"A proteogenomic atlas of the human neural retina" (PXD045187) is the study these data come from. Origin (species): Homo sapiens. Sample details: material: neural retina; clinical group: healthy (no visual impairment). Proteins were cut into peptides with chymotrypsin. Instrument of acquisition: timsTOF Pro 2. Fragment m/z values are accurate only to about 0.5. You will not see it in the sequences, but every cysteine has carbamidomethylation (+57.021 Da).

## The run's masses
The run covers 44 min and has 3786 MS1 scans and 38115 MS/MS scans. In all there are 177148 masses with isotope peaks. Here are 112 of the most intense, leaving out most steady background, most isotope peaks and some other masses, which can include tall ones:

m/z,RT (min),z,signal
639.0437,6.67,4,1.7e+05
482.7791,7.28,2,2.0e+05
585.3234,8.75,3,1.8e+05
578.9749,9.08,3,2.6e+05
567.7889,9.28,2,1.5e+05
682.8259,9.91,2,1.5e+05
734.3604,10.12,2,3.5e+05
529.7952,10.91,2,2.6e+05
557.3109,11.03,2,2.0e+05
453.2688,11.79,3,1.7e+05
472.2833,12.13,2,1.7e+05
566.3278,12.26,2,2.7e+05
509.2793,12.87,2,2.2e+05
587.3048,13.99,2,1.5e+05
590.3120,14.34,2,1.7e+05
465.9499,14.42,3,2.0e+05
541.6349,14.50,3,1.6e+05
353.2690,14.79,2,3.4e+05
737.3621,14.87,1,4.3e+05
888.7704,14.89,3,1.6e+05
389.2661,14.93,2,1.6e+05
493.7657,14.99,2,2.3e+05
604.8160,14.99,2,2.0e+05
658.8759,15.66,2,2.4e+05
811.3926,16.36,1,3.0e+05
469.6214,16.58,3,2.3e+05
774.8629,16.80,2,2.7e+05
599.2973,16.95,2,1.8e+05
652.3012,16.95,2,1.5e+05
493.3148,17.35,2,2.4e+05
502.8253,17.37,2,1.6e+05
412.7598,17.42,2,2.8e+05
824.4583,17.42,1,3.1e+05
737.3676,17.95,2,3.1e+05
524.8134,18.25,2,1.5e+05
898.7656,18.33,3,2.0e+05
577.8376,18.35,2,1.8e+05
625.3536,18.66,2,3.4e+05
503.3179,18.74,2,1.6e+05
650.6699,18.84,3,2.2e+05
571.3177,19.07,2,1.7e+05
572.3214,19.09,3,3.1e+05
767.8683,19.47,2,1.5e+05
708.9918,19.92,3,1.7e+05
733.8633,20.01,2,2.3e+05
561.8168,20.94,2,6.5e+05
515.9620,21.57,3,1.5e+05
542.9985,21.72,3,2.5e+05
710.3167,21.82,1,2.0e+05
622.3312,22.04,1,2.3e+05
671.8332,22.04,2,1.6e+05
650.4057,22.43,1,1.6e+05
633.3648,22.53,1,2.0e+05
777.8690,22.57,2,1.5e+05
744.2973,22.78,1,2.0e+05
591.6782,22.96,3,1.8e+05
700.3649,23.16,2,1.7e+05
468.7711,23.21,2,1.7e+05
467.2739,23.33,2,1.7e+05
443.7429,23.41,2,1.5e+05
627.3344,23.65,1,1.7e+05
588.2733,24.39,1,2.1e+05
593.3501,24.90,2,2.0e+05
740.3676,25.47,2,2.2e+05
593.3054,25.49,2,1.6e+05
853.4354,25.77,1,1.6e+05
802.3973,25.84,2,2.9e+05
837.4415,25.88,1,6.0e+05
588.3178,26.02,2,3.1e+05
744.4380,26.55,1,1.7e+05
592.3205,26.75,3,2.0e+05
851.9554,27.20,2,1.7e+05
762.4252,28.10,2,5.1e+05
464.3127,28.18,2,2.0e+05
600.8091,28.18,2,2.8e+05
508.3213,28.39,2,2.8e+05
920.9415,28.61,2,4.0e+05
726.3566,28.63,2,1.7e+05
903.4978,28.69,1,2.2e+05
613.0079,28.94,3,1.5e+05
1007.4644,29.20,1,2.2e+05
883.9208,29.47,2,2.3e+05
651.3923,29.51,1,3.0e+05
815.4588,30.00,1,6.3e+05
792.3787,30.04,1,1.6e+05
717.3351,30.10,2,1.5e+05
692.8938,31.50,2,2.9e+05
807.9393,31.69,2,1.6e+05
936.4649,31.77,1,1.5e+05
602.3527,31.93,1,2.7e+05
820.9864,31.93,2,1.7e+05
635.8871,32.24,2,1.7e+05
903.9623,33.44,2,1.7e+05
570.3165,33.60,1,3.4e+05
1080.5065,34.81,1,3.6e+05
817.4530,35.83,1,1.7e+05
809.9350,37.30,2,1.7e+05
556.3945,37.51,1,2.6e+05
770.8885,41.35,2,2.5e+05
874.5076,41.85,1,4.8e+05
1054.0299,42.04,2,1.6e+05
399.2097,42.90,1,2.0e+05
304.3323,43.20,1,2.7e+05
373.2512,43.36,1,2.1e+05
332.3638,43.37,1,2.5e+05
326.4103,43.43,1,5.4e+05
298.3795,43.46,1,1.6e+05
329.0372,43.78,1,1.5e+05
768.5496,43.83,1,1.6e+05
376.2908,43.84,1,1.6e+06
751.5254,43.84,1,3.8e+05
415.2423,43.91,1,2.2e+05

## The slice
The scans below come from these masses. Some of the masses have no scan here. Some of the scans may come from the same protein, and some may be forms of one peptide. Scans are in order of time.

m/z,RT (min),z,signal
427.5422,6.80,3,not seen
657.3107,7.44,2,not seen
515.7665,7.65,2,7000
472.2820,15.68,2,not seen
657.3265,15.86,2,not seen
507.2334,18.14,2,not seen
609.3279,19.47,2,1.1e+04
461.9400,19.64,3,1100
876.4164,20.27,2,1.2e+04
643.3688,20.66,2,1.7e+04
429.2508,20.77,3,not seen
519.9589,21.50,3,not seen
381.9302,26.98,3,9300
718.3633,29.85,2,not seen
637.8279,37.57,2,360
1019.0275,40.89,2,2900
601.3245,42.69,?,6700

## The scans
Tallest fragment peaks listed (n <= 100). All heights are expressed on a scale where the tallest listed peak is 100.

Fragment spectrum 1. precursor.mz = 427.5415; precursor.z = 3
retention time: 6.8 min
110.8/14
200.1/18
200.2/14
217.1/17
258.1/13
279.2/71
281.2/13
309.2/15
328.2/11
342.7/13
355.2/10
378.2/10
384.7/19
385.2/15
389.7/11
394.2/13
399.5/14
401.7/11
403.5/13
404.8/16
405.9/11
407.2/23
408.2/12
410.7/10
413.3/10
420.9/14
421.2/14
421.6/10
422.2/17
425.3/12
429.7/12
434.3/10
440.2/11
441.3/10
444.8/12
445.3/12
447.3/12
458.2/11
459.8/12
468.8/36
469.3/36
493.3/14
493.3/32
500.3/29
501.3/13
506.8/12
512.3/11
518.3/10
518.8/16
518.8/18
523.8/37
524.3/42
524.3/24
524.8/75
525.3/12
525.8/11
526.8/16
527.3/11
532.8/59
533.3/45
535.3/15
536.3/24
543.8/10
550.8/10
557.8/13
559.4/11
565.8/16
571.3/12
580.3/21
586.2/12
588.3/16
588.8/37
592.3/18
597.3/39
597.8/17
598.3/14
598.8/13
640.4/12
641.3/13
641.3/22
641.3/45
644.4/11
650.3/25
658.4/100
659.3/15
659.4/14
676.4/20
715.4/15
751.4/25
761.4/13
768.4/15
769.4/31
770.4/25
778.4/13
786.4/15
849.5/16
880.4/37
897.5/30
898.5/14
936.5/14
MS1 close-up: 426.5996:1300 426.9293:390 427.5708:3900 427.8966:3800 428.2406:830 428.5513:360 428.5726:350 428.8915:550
Candidate: SEQSAKDKQPY
Probability: 99%
Peak annotations:
- 279.2: y2+
- 407.2: y3+
- 535.3: y4+
- 650.3: y5+
- 778.4: y6+
- 389.7: y6++
- 849.5: y7+
- 425.3: y7++
- 936.5: y8+
- 468.8: y8++
- 532.8: y9++
- 597.3: y10++
- 217.1: b2+

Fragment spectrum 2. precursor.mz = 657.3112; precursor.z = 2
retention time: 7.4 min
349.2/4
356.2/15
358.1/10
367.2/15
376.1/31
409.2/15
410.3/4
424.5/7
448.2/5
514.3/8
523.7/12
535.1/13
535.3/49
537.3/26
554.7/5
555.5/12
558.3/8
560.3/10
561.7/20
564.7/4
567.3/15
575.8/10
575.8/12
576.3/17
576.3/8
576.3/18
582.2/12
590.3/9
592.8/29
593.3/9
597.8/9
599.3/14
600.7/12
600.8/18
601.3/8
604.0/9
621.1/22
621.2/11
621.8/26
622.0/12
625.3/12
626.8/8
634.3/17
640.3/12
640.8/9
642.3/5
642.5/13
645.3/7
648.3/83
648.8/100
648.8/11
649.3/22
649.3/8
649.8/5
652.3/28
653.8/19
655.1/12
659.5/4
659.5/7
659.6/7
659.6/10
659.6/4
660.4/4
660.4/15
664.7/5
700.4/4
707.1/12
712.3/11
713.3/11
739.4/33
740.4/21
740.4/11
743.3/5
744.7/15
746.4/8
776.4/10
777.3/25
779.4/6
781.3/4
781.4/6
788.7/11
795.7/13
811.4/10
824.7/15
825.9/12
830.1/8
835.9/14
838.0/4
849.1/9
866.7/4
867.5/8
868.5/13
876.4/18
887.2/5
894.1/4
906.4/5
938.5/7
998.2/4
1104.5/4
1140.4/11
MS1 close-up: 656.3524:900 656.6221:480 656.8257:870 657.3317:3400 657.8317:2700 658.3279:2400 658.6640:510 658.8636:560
Candidate: EDMAKSDKARY
Probability: 99%
Peak annotations:
- 409.2: y3+
- 537.3: y4+
- 652.3: y5+
- 739.4: y6+
- 867.5: y7+
- 938.5: y8+
- 535.3: y9++
- 592.8: y10++
- 376.1: b3+
- 777.3: b7+
- 358.1: b3-H2O+
- 558.3: b5-NH3+
- 645.3: b6-NH3+
- 1104.5: a10+
- 648.3: p-H2O++
- 410.3: y3+ M+1

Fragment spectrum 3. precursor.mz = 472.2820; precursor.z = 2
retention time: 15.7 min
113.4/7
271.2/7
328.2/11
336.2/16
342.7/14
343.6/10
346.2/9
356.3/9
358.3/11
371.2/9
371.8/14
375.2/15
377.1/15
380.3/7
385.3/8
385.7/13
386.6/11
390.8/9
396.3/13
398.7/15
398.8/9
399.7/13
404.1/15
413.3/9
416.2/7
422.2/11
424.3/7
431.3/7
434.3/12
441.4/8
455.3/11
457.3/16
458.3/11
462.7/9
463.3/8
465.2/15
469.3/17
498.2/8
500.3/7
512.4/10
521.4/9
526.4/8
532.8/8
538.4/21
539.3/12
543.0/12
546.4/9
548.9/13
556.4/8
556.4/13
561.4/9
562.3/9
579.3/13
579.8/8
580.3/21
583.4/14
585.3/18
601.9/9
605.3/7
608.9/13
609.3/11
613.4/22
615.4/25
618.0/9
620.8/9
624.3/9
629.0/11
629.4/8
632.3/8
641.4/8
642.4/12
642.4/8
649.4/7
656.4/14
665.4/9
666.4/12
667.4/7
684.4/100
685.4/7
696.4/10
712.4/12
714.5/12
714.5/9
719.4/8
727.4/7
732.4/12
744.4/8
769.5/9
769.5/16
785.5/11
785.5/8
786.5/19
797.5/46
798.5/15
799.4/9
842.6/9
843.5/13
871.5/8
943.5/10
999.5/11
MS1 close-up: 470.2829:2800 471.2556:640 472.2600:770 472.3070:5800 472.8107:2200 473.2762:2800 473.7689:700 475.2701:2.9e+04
Candidate: TGAVKVGAIQ
Probability: 99%
Peak annotations:
- 615.4: y6+
- 714.5: y7+
- 785.5: y8+
- 842.6: y9+
- 457.3: b5+
- 556.4: b6+
- 613.4: b7+
- 684.4: b8+
- 797.5: b9+
- 371.2: y4-NH3+
- 538.4: b6-H2O+
- 666.4: b8-H2O+
- 463.3: p-H2O++
- 685.4: b8+ M+1
- 798.5: b9+ M+1

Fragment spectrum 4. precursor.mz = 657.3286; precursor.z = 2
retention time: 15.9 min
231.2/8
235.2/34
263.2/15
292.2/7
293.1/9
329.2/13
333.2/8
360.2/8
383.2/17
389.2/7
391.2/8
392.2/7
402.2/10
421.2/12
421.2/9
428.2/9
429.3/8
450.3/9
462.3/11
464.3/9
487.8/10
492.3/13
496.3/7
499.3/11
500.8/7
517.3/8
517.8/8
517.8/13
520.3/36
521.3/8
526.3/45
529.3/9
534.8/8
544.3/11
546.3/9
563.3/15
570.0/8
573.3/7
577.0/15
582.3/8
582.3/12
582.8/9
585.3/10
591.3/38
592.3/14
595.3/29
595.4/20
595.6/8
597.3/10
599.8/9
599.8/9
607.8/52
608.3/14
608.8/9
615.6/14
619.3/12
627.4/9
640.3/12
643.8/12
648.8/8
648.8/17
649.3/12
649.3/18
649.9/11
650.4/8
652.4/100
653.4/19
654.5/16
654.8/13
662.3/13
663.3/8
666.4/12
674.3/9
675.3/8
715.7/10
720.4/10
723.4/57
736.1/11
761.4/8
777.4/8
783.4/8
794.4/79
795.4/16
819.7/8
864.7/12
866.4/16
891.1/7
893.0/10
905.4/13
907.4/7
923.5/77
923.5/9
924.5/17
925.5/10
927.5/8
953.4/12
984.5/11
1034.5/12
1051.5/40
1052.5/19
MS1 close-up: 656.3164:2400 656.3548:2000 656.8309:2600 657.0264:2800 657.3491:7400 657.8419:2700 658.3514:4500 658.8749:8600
Candidate: VYQEAAGPHQTL
Probability: 99%
Peak annotations:
- 595.3: y5+
- 652.4: y6+
- 723.4: y7+
- 794.4: y8+
- 923.5: y9+
- 462.3: y9++
- 1051.5: y10+
- 526.3: y10++
- 607.8: y11++
- 263.2: b2+
- 391.2: b3+
- 520.3: b4+
- 591.3: b5+
- 662.3: b6+
- 953.4: b9+
- 777.4: y8-NH3+
- 905.4: y9-H2O+
- 1034.5: y10-NH3+
- 517.3: y10-H2O++
- 573.3: b5-H2O+
- 235.2: a2+
- 492.3: a4+
- 563.3: a5+
- 521.3: b4+ M+1
- 592.3: b5+ M+1
- 653.4: y6+ M+1
- 795.4: y8+ M+1
- 1052.5: y10+ M+1

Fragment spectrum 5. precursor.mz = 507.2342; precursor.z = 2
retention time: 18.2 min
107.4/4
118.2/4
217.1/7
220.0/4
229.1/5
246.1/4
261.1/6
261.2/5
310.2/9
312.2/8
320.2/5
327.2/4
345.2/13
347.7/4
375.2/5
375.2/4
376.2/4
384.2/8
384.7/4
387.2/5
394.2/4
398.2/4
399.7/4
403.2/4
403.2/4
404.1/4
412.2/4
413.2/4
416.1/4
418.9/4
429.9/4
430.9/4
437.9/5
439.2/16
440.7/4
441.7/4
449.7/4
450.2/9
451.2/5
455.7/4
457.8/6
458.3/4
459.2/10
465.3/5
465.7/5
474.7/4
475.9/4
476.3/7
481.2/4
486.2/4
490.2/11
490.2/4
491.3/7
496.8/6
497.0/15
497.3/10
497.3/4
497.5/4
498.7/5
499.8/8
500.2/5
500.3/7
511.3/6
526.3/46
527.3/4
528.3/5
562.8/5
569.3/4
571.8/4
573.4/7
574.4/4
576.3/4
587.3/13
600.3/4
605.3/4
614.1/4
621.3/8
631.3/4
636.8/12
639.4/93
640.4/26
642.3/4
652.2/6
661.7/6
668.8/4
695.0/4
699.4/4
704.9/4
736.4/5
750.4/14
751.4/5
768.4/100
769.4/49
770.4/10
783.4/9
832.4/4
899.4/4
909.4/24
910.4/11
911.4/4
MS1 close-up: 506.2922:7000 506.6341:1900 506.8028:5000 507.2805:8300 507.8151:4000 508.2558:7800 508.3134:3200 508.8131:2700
Candidate: NMELSEKY
Probability: 99%
Peak annotations:
- 310.2: y2+
- 439.2: y3+
- 526.3: y4+
- 639.4: y5+
- 768.4: y6+
- 899.4: y7+
- 450.2: y7++
- 246.1: b2+
- 375.2: b3+
- 832.4: b7+
- 621.3: y5-H2O+
- 750.4: y6-H2O+
- 229.1: b2-NH3+
- 527.3: y4+ M+1
- 640.4: y5+ M+1
- 769.4: y6+ M+1

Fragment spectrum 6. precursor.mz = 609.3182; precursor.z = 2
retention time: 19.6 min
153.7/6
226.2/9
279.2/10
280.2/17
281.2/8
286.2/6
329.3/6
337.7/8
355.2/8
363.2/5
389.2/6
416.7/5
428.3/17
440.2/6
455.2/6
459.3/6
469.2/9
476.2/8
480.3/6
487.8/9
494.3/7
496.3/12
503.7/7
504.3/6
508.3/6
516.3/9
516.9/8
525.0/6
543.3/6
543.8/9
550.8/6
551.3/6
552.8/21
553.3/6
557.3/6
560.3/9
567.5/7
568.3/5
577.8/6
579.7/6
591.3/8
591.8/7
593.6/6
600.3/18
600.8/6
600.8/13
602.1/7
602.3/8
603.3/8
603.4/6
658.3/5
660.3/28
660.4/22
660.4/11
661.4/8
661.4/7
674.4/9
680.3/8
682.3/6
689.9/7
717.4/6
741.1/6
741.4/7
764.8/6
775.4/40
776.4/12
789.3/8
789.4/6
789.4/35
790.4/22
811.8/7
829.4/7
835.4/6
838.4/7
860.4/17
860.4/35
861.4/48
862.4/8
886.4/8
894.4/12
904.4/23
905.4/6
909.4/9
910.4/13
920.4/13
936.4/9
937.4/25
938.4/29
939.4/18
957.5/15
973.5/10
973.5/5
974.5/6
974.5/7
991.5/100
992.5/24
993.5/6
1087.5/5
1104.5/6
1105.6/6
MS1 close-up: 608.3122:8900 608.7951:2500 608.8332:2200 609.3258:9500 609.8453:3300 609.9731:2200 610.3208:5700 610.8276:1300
Candidate: LLSEDGSGKGAAL
Probability: 99%
Peak annotations:
- 459.3: y5+
- 516.3: y6+
- 660.3: y8+
- 775.4: y9+
- 904.4: y10+
- 991.5: y11+
- 496.3: y11++
- 1104.5: y12+
- 552.8: y12++
- 886.4: y10-H2O+
- 973.5: y11-H2O+
- 1087.5: y12-NH3+
- 741.4: b8-H2O+
- 286.2: a3+
- 674.4: a7+
- 543.8: b12++ or y12-H2O++
- 600.3: p-H2O++
- 776.4: y9+ M+1
- 905.4: y10+ M+1
- 992.5: y11+ M+1

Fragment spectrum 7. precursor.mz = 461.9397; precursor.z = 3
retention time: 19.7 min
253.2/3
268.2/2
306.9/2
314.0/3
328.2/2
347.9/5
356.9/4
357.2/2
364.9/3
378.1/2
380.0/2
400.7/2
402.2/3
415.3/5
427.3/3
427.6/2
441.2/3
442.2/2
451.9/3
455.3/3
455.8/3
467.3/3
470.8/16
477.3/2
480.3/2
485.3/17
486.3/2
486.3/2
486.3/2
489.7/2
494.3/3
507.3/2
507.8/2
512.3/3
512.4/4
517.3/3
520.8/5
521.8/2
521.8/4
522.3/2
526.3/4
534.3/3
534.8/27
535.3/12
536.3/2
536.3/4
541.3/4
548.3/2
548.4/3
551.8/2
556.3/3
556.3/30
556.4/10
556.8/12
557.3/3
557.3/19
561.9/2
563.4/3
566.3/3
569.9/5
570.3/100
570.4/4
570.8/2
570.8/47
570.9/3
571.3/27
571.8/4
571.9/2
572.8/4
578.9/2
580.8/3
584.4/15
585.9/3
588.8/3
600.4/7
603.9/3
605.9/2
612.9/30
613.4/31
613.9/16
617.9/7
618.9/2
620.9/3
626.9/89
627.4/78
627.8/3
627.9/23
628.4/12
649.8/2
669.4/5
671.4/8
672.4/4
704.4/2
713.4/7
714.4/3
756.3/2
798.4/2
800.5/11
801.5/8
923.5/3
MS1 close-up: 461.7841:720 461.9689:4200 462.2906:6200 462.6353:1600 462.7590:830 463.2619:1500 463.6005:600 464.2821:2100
Candidate: IRASGVEARQALL
Probability: 99%
Peak annotations:
- 600.4: y5+
- 671.4: y6+
- 800.5: y7+
- 485.3: b5+
- 584.4: b6+
- 713.4: b7+
- 470.8: b9++
- 534.8: b10++
- 570.3: b11++
- 626.9: b12++
- 556.4: a6+
- 486.3: b5+ M+1
- 672.4: y6+ M+1
- 714.4: b7+ M+1

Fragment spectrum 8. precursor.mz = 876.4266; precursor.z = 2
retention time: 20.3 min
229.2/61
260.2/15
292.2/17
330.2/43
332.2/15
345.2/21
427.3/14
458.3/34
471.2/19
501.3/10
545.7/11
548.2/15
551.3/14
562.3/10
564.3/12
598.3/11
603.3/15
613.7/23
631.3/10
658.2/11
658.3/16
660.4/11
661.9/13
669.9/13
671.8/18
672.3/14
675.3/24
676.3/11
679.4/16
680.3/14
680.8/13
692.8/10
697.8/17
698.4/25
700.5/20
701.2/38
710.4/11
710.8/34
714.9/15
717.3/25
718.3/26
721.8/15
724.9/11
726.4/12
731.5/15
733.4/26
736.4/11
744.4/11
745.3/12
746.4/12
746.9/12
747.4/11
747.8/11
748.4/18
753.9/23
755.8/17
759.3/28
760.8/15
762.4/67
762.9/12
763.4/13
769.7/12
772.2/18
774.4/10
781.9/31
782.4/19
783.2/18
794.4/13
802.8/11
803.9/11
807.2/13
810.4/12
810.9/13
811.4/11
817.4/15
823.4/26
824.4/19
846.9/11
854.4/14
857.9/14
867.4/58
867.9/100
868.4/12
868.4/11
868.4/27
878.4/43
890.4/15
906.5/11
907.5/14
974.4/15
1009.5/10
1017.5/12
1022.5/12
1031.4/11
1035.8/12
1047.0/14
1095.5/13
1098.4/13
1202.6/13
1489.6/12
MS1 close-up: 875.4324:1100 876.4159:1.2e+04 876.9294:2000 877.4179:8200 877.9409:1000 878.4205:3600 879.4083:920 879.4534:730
Candidate: YKASTNIQDTEGNTPL
Probability: 99%
Peak annotations:
- 229.2: y2+
- 330.2: y3+
- 501.3: y5+
- 731.5: y7+
- 974.4: y9+
- 292.2: b2+
- 551.3: b5+
- 906.5: b8+
- 762.4: b14++
- 427.3: y4-NH3+
- 345.2: b3-H2O+
- 867.9: p-H2O++

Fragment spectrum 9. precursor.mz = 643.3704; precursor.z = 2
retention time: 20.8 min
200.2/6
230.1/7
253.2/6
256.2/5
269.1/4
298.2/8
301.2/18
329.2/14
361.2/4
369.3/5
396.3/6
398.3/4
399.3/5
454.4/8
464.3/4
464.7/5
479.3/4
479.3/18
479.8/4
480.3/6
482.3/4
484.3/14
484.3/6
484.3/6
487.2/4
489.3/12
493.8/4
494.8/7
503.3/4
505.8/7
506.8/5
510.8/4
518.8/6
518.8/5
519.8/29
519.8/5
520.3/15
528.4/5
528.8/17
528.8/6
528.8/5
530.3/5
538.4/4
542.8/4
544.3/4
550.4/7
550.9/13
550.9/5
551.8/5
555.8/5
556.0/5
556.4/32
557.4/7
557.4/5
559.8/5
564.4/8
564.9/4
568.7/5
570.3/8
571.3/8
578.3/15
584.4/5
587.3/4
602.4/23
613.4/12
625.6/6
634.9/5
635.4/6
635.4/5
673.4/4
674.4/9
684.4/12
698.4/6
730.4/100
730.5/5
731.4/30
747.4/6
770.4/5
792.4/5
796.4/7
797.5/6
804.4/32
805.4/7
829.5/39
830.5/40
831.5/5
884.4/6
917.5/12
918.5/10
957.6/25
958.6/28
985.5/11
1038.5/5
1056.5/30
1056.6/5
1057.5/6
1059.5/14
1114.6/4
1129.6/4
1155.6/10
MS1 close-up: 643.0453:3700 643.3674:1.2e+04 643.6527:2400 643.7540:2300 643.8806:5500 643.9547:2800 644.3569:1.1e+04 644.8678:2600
Compared with scan 3, this peptide measures about 342.18 Da heavier. Shared peaks include scan 3's b6+, b7+ and b8+. Moved by the same mass: scan 3's y6+ to 957.6 (y8+ here), y7+ to 1056.5 (y9+ here).
Candidate: TGAVKVGAIQRW
Probability: 99%
Peak annotations:
- 361.2: y2+
- 489.3: y3+
- 602.4: y4+
- 673.4: y5+
- 730.4: y6+
- 829.5: y7+
- 957.6: y8+
- 479.3: y8++
- 1056.5: y9+
- 528.8: y9++
- 230.1: b3+
- 329.2: b4+
- 556.4: b6+
- 613.4: b7+
- 684.4: b8+
- 584.4: y4-H2O+
- 538.4: b6-H2O+
- 301.2: a4+
- 557.4: b6+ M+1

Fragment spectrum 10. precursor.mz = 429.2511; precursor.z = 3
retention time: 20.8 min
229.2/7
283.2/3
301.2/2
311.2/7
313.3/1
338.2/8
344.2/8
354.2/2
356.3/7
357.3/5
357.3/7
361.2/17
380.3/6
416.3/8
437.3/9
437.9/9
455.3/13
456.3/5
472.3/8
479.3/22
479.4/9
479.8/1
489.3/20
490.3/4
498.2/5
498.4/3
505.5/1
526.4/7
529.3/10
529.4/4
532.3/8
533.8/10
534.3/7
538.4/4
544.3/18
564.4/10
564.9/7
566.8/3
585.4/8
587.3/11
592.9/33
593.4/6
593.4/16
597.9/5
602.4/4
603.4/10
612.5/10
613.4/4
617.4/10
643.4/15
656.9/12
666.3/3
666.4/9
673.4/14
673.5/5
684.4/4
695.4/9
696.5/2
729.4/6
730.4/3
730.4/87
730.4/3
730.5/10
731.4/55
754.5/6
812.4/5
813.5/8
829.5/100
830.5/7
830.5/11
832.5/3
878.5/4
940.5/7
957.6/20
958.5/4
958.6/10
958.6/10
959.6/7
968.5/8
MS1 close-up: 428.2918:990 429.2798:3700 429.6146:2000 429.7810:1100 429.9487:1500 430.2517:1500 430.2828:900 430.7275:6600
Same neutral mass as scan 9, in a different charge state and at about the same time. Shared peaks include that scan's y2+, y3+, y4+, y5+, y6+, y7+, y8+ and y8++.
Candidate: TGAVKVGAIQRW
Probability: 99%
Peak annotations:
- 361.2: y2+
- 489.3: y3+
- 602.4: y4+
- 673.4: y5+
- 730.4: y6+
- 829.5: y7+
- 957.6: y8+
- 479.3: y8++
- 564.4: y10++
- 592.9: y11++
- 684.4: b8+
- 344.2: y2-NH3+
- 472.3: y3-NH3+
- 311.2: b4-H2O+
- 538.4: b6-H2O+
- 666.4: b8-H2O+
- 490.3: y3+ M+1
- 830.5: y7+ M+1
- 958.5: y8+ M+1

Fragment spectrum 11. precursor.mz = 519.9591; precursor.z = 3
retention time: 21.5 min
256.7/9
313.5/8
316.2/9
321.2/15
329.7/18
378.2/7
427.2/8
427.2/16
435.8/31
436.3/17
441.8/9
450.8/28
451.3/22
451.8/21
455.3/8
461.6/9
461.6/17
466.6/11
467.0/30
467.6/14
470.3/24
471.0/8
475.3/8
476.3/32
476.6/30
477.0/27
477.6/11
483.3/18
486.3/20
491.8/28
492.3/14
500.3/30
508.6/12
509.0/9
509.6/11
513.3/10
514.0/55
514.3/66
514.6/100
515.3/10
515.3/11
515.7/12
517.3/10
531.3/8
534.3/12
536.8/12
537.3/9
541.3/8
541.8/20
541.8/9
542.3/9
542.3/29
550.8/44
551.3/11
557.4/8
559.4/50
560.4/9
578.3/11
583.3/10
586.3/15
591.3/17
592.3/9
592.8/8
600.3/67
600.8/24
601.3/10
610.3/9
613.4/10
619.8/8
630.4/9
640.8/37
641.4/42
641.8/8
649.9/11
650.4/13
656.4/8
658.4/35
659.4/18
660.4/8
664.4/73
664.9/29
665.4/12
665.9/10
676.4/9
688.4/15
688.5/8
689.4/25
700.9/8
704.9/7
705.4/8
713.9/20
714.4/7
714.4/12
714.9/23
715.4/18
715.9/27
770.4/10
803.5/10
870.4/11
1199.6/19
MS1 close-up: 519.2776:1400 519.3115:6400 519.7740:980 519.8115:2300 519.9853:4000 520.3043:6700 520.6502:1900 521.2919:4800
Candidate: KIRMEPDETVKVL
Probability: 99%
Peak annotations:
- 559.4: y5+
- 688.4: y6+
- 803.5: y7+
- 450.8: y8++
- 715.4: y12++
- 658.4: b5+
- 329.7: b5++
- 378.2: b6++
- 870.4: b7+
- 435.8: b7++
- 500.3: b8++
- 550.8: b9++
- 1199.6: b10+
- 600.3: b10++
- 664.4: b11++
- 713.9: b12++
- 476.3: b12+++
- 541.3: y5-H2O+
- 641.4: b5-NH3+
- 704.9: b12-H2O++
- 514.3: p-H2O+++
- 560.4: y5+ M+1
- 659.4: b5+ M+1

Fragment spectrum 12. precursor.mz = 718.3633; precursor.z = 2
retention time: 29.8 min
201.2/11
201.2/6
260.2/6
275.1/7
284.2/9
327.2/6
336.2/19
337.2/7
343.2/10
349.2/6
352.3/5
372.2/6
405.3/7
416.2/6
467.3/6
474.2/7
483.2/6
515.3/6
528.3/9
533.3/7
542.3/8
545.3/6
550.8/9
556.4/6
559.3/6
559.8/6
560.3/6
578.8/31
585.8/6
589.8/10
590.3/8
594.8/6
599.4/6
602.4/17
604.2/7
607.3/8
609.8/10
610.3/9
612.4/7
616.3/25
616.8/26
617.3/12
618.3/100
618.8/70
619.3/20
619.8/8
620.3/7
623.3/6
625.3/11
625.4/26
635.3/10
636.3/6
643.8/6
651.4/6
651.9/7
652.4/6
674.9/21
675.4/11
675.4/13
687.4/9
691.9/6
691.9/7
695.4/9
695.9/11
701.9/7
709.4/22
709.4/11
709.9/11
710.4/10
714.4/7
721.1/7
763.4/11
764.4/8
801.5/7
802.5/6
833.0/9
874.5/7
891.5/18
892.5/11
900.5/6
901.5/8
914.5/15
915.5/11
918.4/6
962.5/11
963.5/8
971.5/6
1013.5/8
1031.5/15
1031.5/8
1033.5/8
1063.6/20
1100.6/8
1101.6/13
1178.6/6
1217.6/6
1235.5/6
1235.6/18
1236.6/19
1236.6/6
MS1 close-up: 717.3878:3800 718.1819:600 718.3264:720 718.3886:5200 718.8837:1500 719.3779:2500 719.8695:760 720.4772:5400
Candidate: SIGDTAKKLGEMW
Probability: 99%
Peak annotations:
- 336.2: y2+
- 635.3: y5+
- 763.4: y6+
- 891.5: y7+
- 962.5: y8+
- 1063.6: y9+
- 1178.6: y10+
- 589.8: y10++
- 1235.6: y11+
- 618.3: y11++
- 674.9: y12++
- 201.2: b2+
- 474.2: b5+
- 545.3: b6+
- 801.5: b8+
- 914.5: b9+
- 971.5: b10+
- 1100.6: b11+
- 550.8: b11++
- 616.3: b12++
- 874.5: y7-NH3+
- 1217.6: y11-H2O+
- 709.4: p-H2O++
- 892.5: y7+ M+1
- 915.5: b9+ M+1
- 963.5: y8+ M+1

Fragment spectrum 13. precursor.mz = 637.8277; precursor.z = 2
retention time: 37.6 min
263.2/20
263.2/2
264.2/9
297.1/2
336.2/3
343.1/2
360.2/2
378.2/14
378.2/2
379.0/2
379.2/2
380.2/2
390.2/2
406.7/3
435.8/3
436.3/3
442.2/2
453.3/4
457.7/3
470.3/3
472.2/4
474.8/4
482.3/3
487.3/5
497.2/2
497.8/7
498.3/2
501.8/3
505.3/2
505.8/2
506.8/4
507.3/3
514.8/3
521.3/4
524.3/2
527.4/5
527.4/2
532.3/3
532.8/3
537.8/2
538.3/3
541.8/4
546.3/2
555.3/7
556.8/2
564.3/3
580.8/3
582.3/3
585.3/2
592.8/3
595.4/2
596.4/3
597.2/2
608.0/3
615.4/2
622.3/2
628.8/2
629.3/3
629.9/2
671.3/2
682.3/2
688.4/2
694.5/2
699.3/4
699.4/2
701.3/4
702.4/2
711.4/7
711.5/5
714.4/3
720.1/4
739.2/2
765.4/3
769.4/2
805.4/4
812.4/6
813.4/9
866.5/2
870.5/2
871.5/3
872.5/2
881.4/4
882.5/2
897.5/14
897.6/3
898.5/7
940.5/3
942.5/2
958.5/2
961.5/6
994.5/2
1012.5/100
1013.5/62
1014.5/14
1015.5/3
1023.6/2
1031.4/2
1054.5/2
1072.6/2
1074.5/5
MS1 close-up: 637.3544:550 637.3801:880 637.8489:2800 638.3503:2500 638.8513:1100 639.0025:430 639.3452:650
Candidate: SLLRGPSWDPF
Probability: 99%
Peak annotations:
- 263.2: y2+
- 378.2: y3+
- 564.3: y4+
- 805.4: y7+
- 961.5: y8+
- 1074.5: y9+
- 470.3: b4+
- 527.4: b5+
- 711.4: b7+
- 897.5: b8+
- 1012.5: b9+
- 360.2: y3-H2O+
- 453.3: b4-NH3+
- 694.5: b7-NH3+
- 994.5: b9-H2O+
- 1013.5: b9+ M+1

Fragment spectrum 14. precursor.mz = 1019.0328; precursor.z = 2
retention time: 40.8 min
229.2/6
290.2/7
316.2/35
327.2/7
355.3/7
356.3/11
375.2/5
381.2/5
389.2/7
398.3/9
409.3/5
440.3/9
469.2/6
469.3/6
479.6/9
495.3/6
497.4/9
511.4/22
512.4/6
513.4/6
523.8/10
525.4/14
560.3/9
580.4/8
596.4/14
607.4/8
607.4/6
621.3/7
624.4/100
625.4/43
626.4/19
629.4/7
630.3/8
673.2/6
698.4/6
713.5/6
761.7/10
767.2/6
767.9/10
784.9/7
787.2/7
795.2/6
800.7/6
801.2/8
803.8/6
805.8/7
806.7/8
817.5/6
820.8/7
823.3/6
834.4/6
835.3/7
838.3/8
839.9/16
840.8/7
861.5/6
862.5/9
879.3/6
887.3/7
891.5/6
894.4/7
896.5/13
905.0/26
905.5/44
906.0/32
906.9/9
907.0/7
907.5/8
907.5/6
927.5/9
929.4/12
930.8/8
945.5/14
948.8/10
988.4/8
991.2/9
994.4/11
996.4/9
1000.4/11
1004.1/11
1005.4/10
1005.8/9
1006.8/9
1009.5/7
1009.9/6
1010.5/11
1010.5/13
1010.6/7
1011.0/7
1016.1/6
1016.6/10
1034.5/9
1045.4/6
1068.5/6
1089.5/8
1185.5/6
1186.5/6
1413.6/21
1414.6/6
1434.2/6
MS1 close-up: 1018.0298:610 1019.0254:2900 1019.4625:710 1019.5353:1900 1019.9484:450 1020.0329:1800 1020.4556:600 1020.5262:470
Candidate: LLQLGVPVNDKDDAGWSPL
Probability: 95%
Peak annotations:
- 229.2: y2+
- 316.2: y3+
- 630.3: y6+
- 988.4: y9+
- 1413.6: y13+
- 906.0: y17++
- 355.3: b3+
- 525.4: b5+
- 624.4: b6+
- 905.0: b17++
- 607.4: b6-NH3+
- 327.2: a3+
- 440.3: a4+
- 497.4: a5+
- 596.4: a6+
- 625.4: b6+ M+1
- 1414.6: y13+ M+1

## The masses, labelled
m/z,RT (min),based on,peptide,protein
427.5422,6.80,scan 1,SEQSAKDKQPY,HMGB2
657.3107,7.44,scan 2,EDMAKSDKARY,HMGB2
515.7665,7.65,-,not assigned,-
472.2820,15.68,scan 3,TGAVKVGAIQ,ERP29
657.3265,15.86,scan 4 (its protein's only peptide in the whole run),VYQEAAGPHQTL,ZSCAN18 (rests on one peptide)
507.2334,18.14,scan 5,NMELSEKY,ERP29
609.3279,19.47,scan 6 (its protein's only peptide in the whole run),LLSEDGSGKGAAL,HK1 (rests on one peptide)
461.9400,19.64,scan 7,IRASGVEARQALL,ERP29
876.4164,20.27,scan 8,YKASTNIQDTEGNTPL,PSMD10
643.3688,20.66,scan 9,TGAVKVGAIQRW,ERP29
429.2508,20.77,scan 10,TGAVKVGAIQRW,ERP29
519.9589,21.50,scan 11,KIRMEPDETVKVL,RAD23A
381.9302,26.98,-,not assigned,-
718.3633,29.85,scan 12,SIGDTAKKLGEMW,HMGB2
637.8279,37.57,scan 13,SLLRGPSWDPF,HSPB1
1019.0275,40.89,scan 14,LLQLGVPVNDKDDAGWSPL,PSMD10
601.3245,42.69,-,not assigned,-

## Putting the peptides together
- Scans 1, 2 and 12: 3 peptides of High mobility group protein B2 (HMGB2, P26583). These scans cover residues 61-71 and 121-144 of its 209 residues.
- Scans 3, 5, 7, 9 and 10: 4 peptides of Endoplasmic reticulum resident protein 29 (ERP29, P30040). These scans cover residues 101-108, 133-144 and 169-181 of its 261 residues.
- Scans 8 and 14: 2 peptides of 26S proteasome non-ATPase regulatory subunit 10 (PSMD10, O75832). These scans cover residues 59-77 and 161-176 of its 226 residues.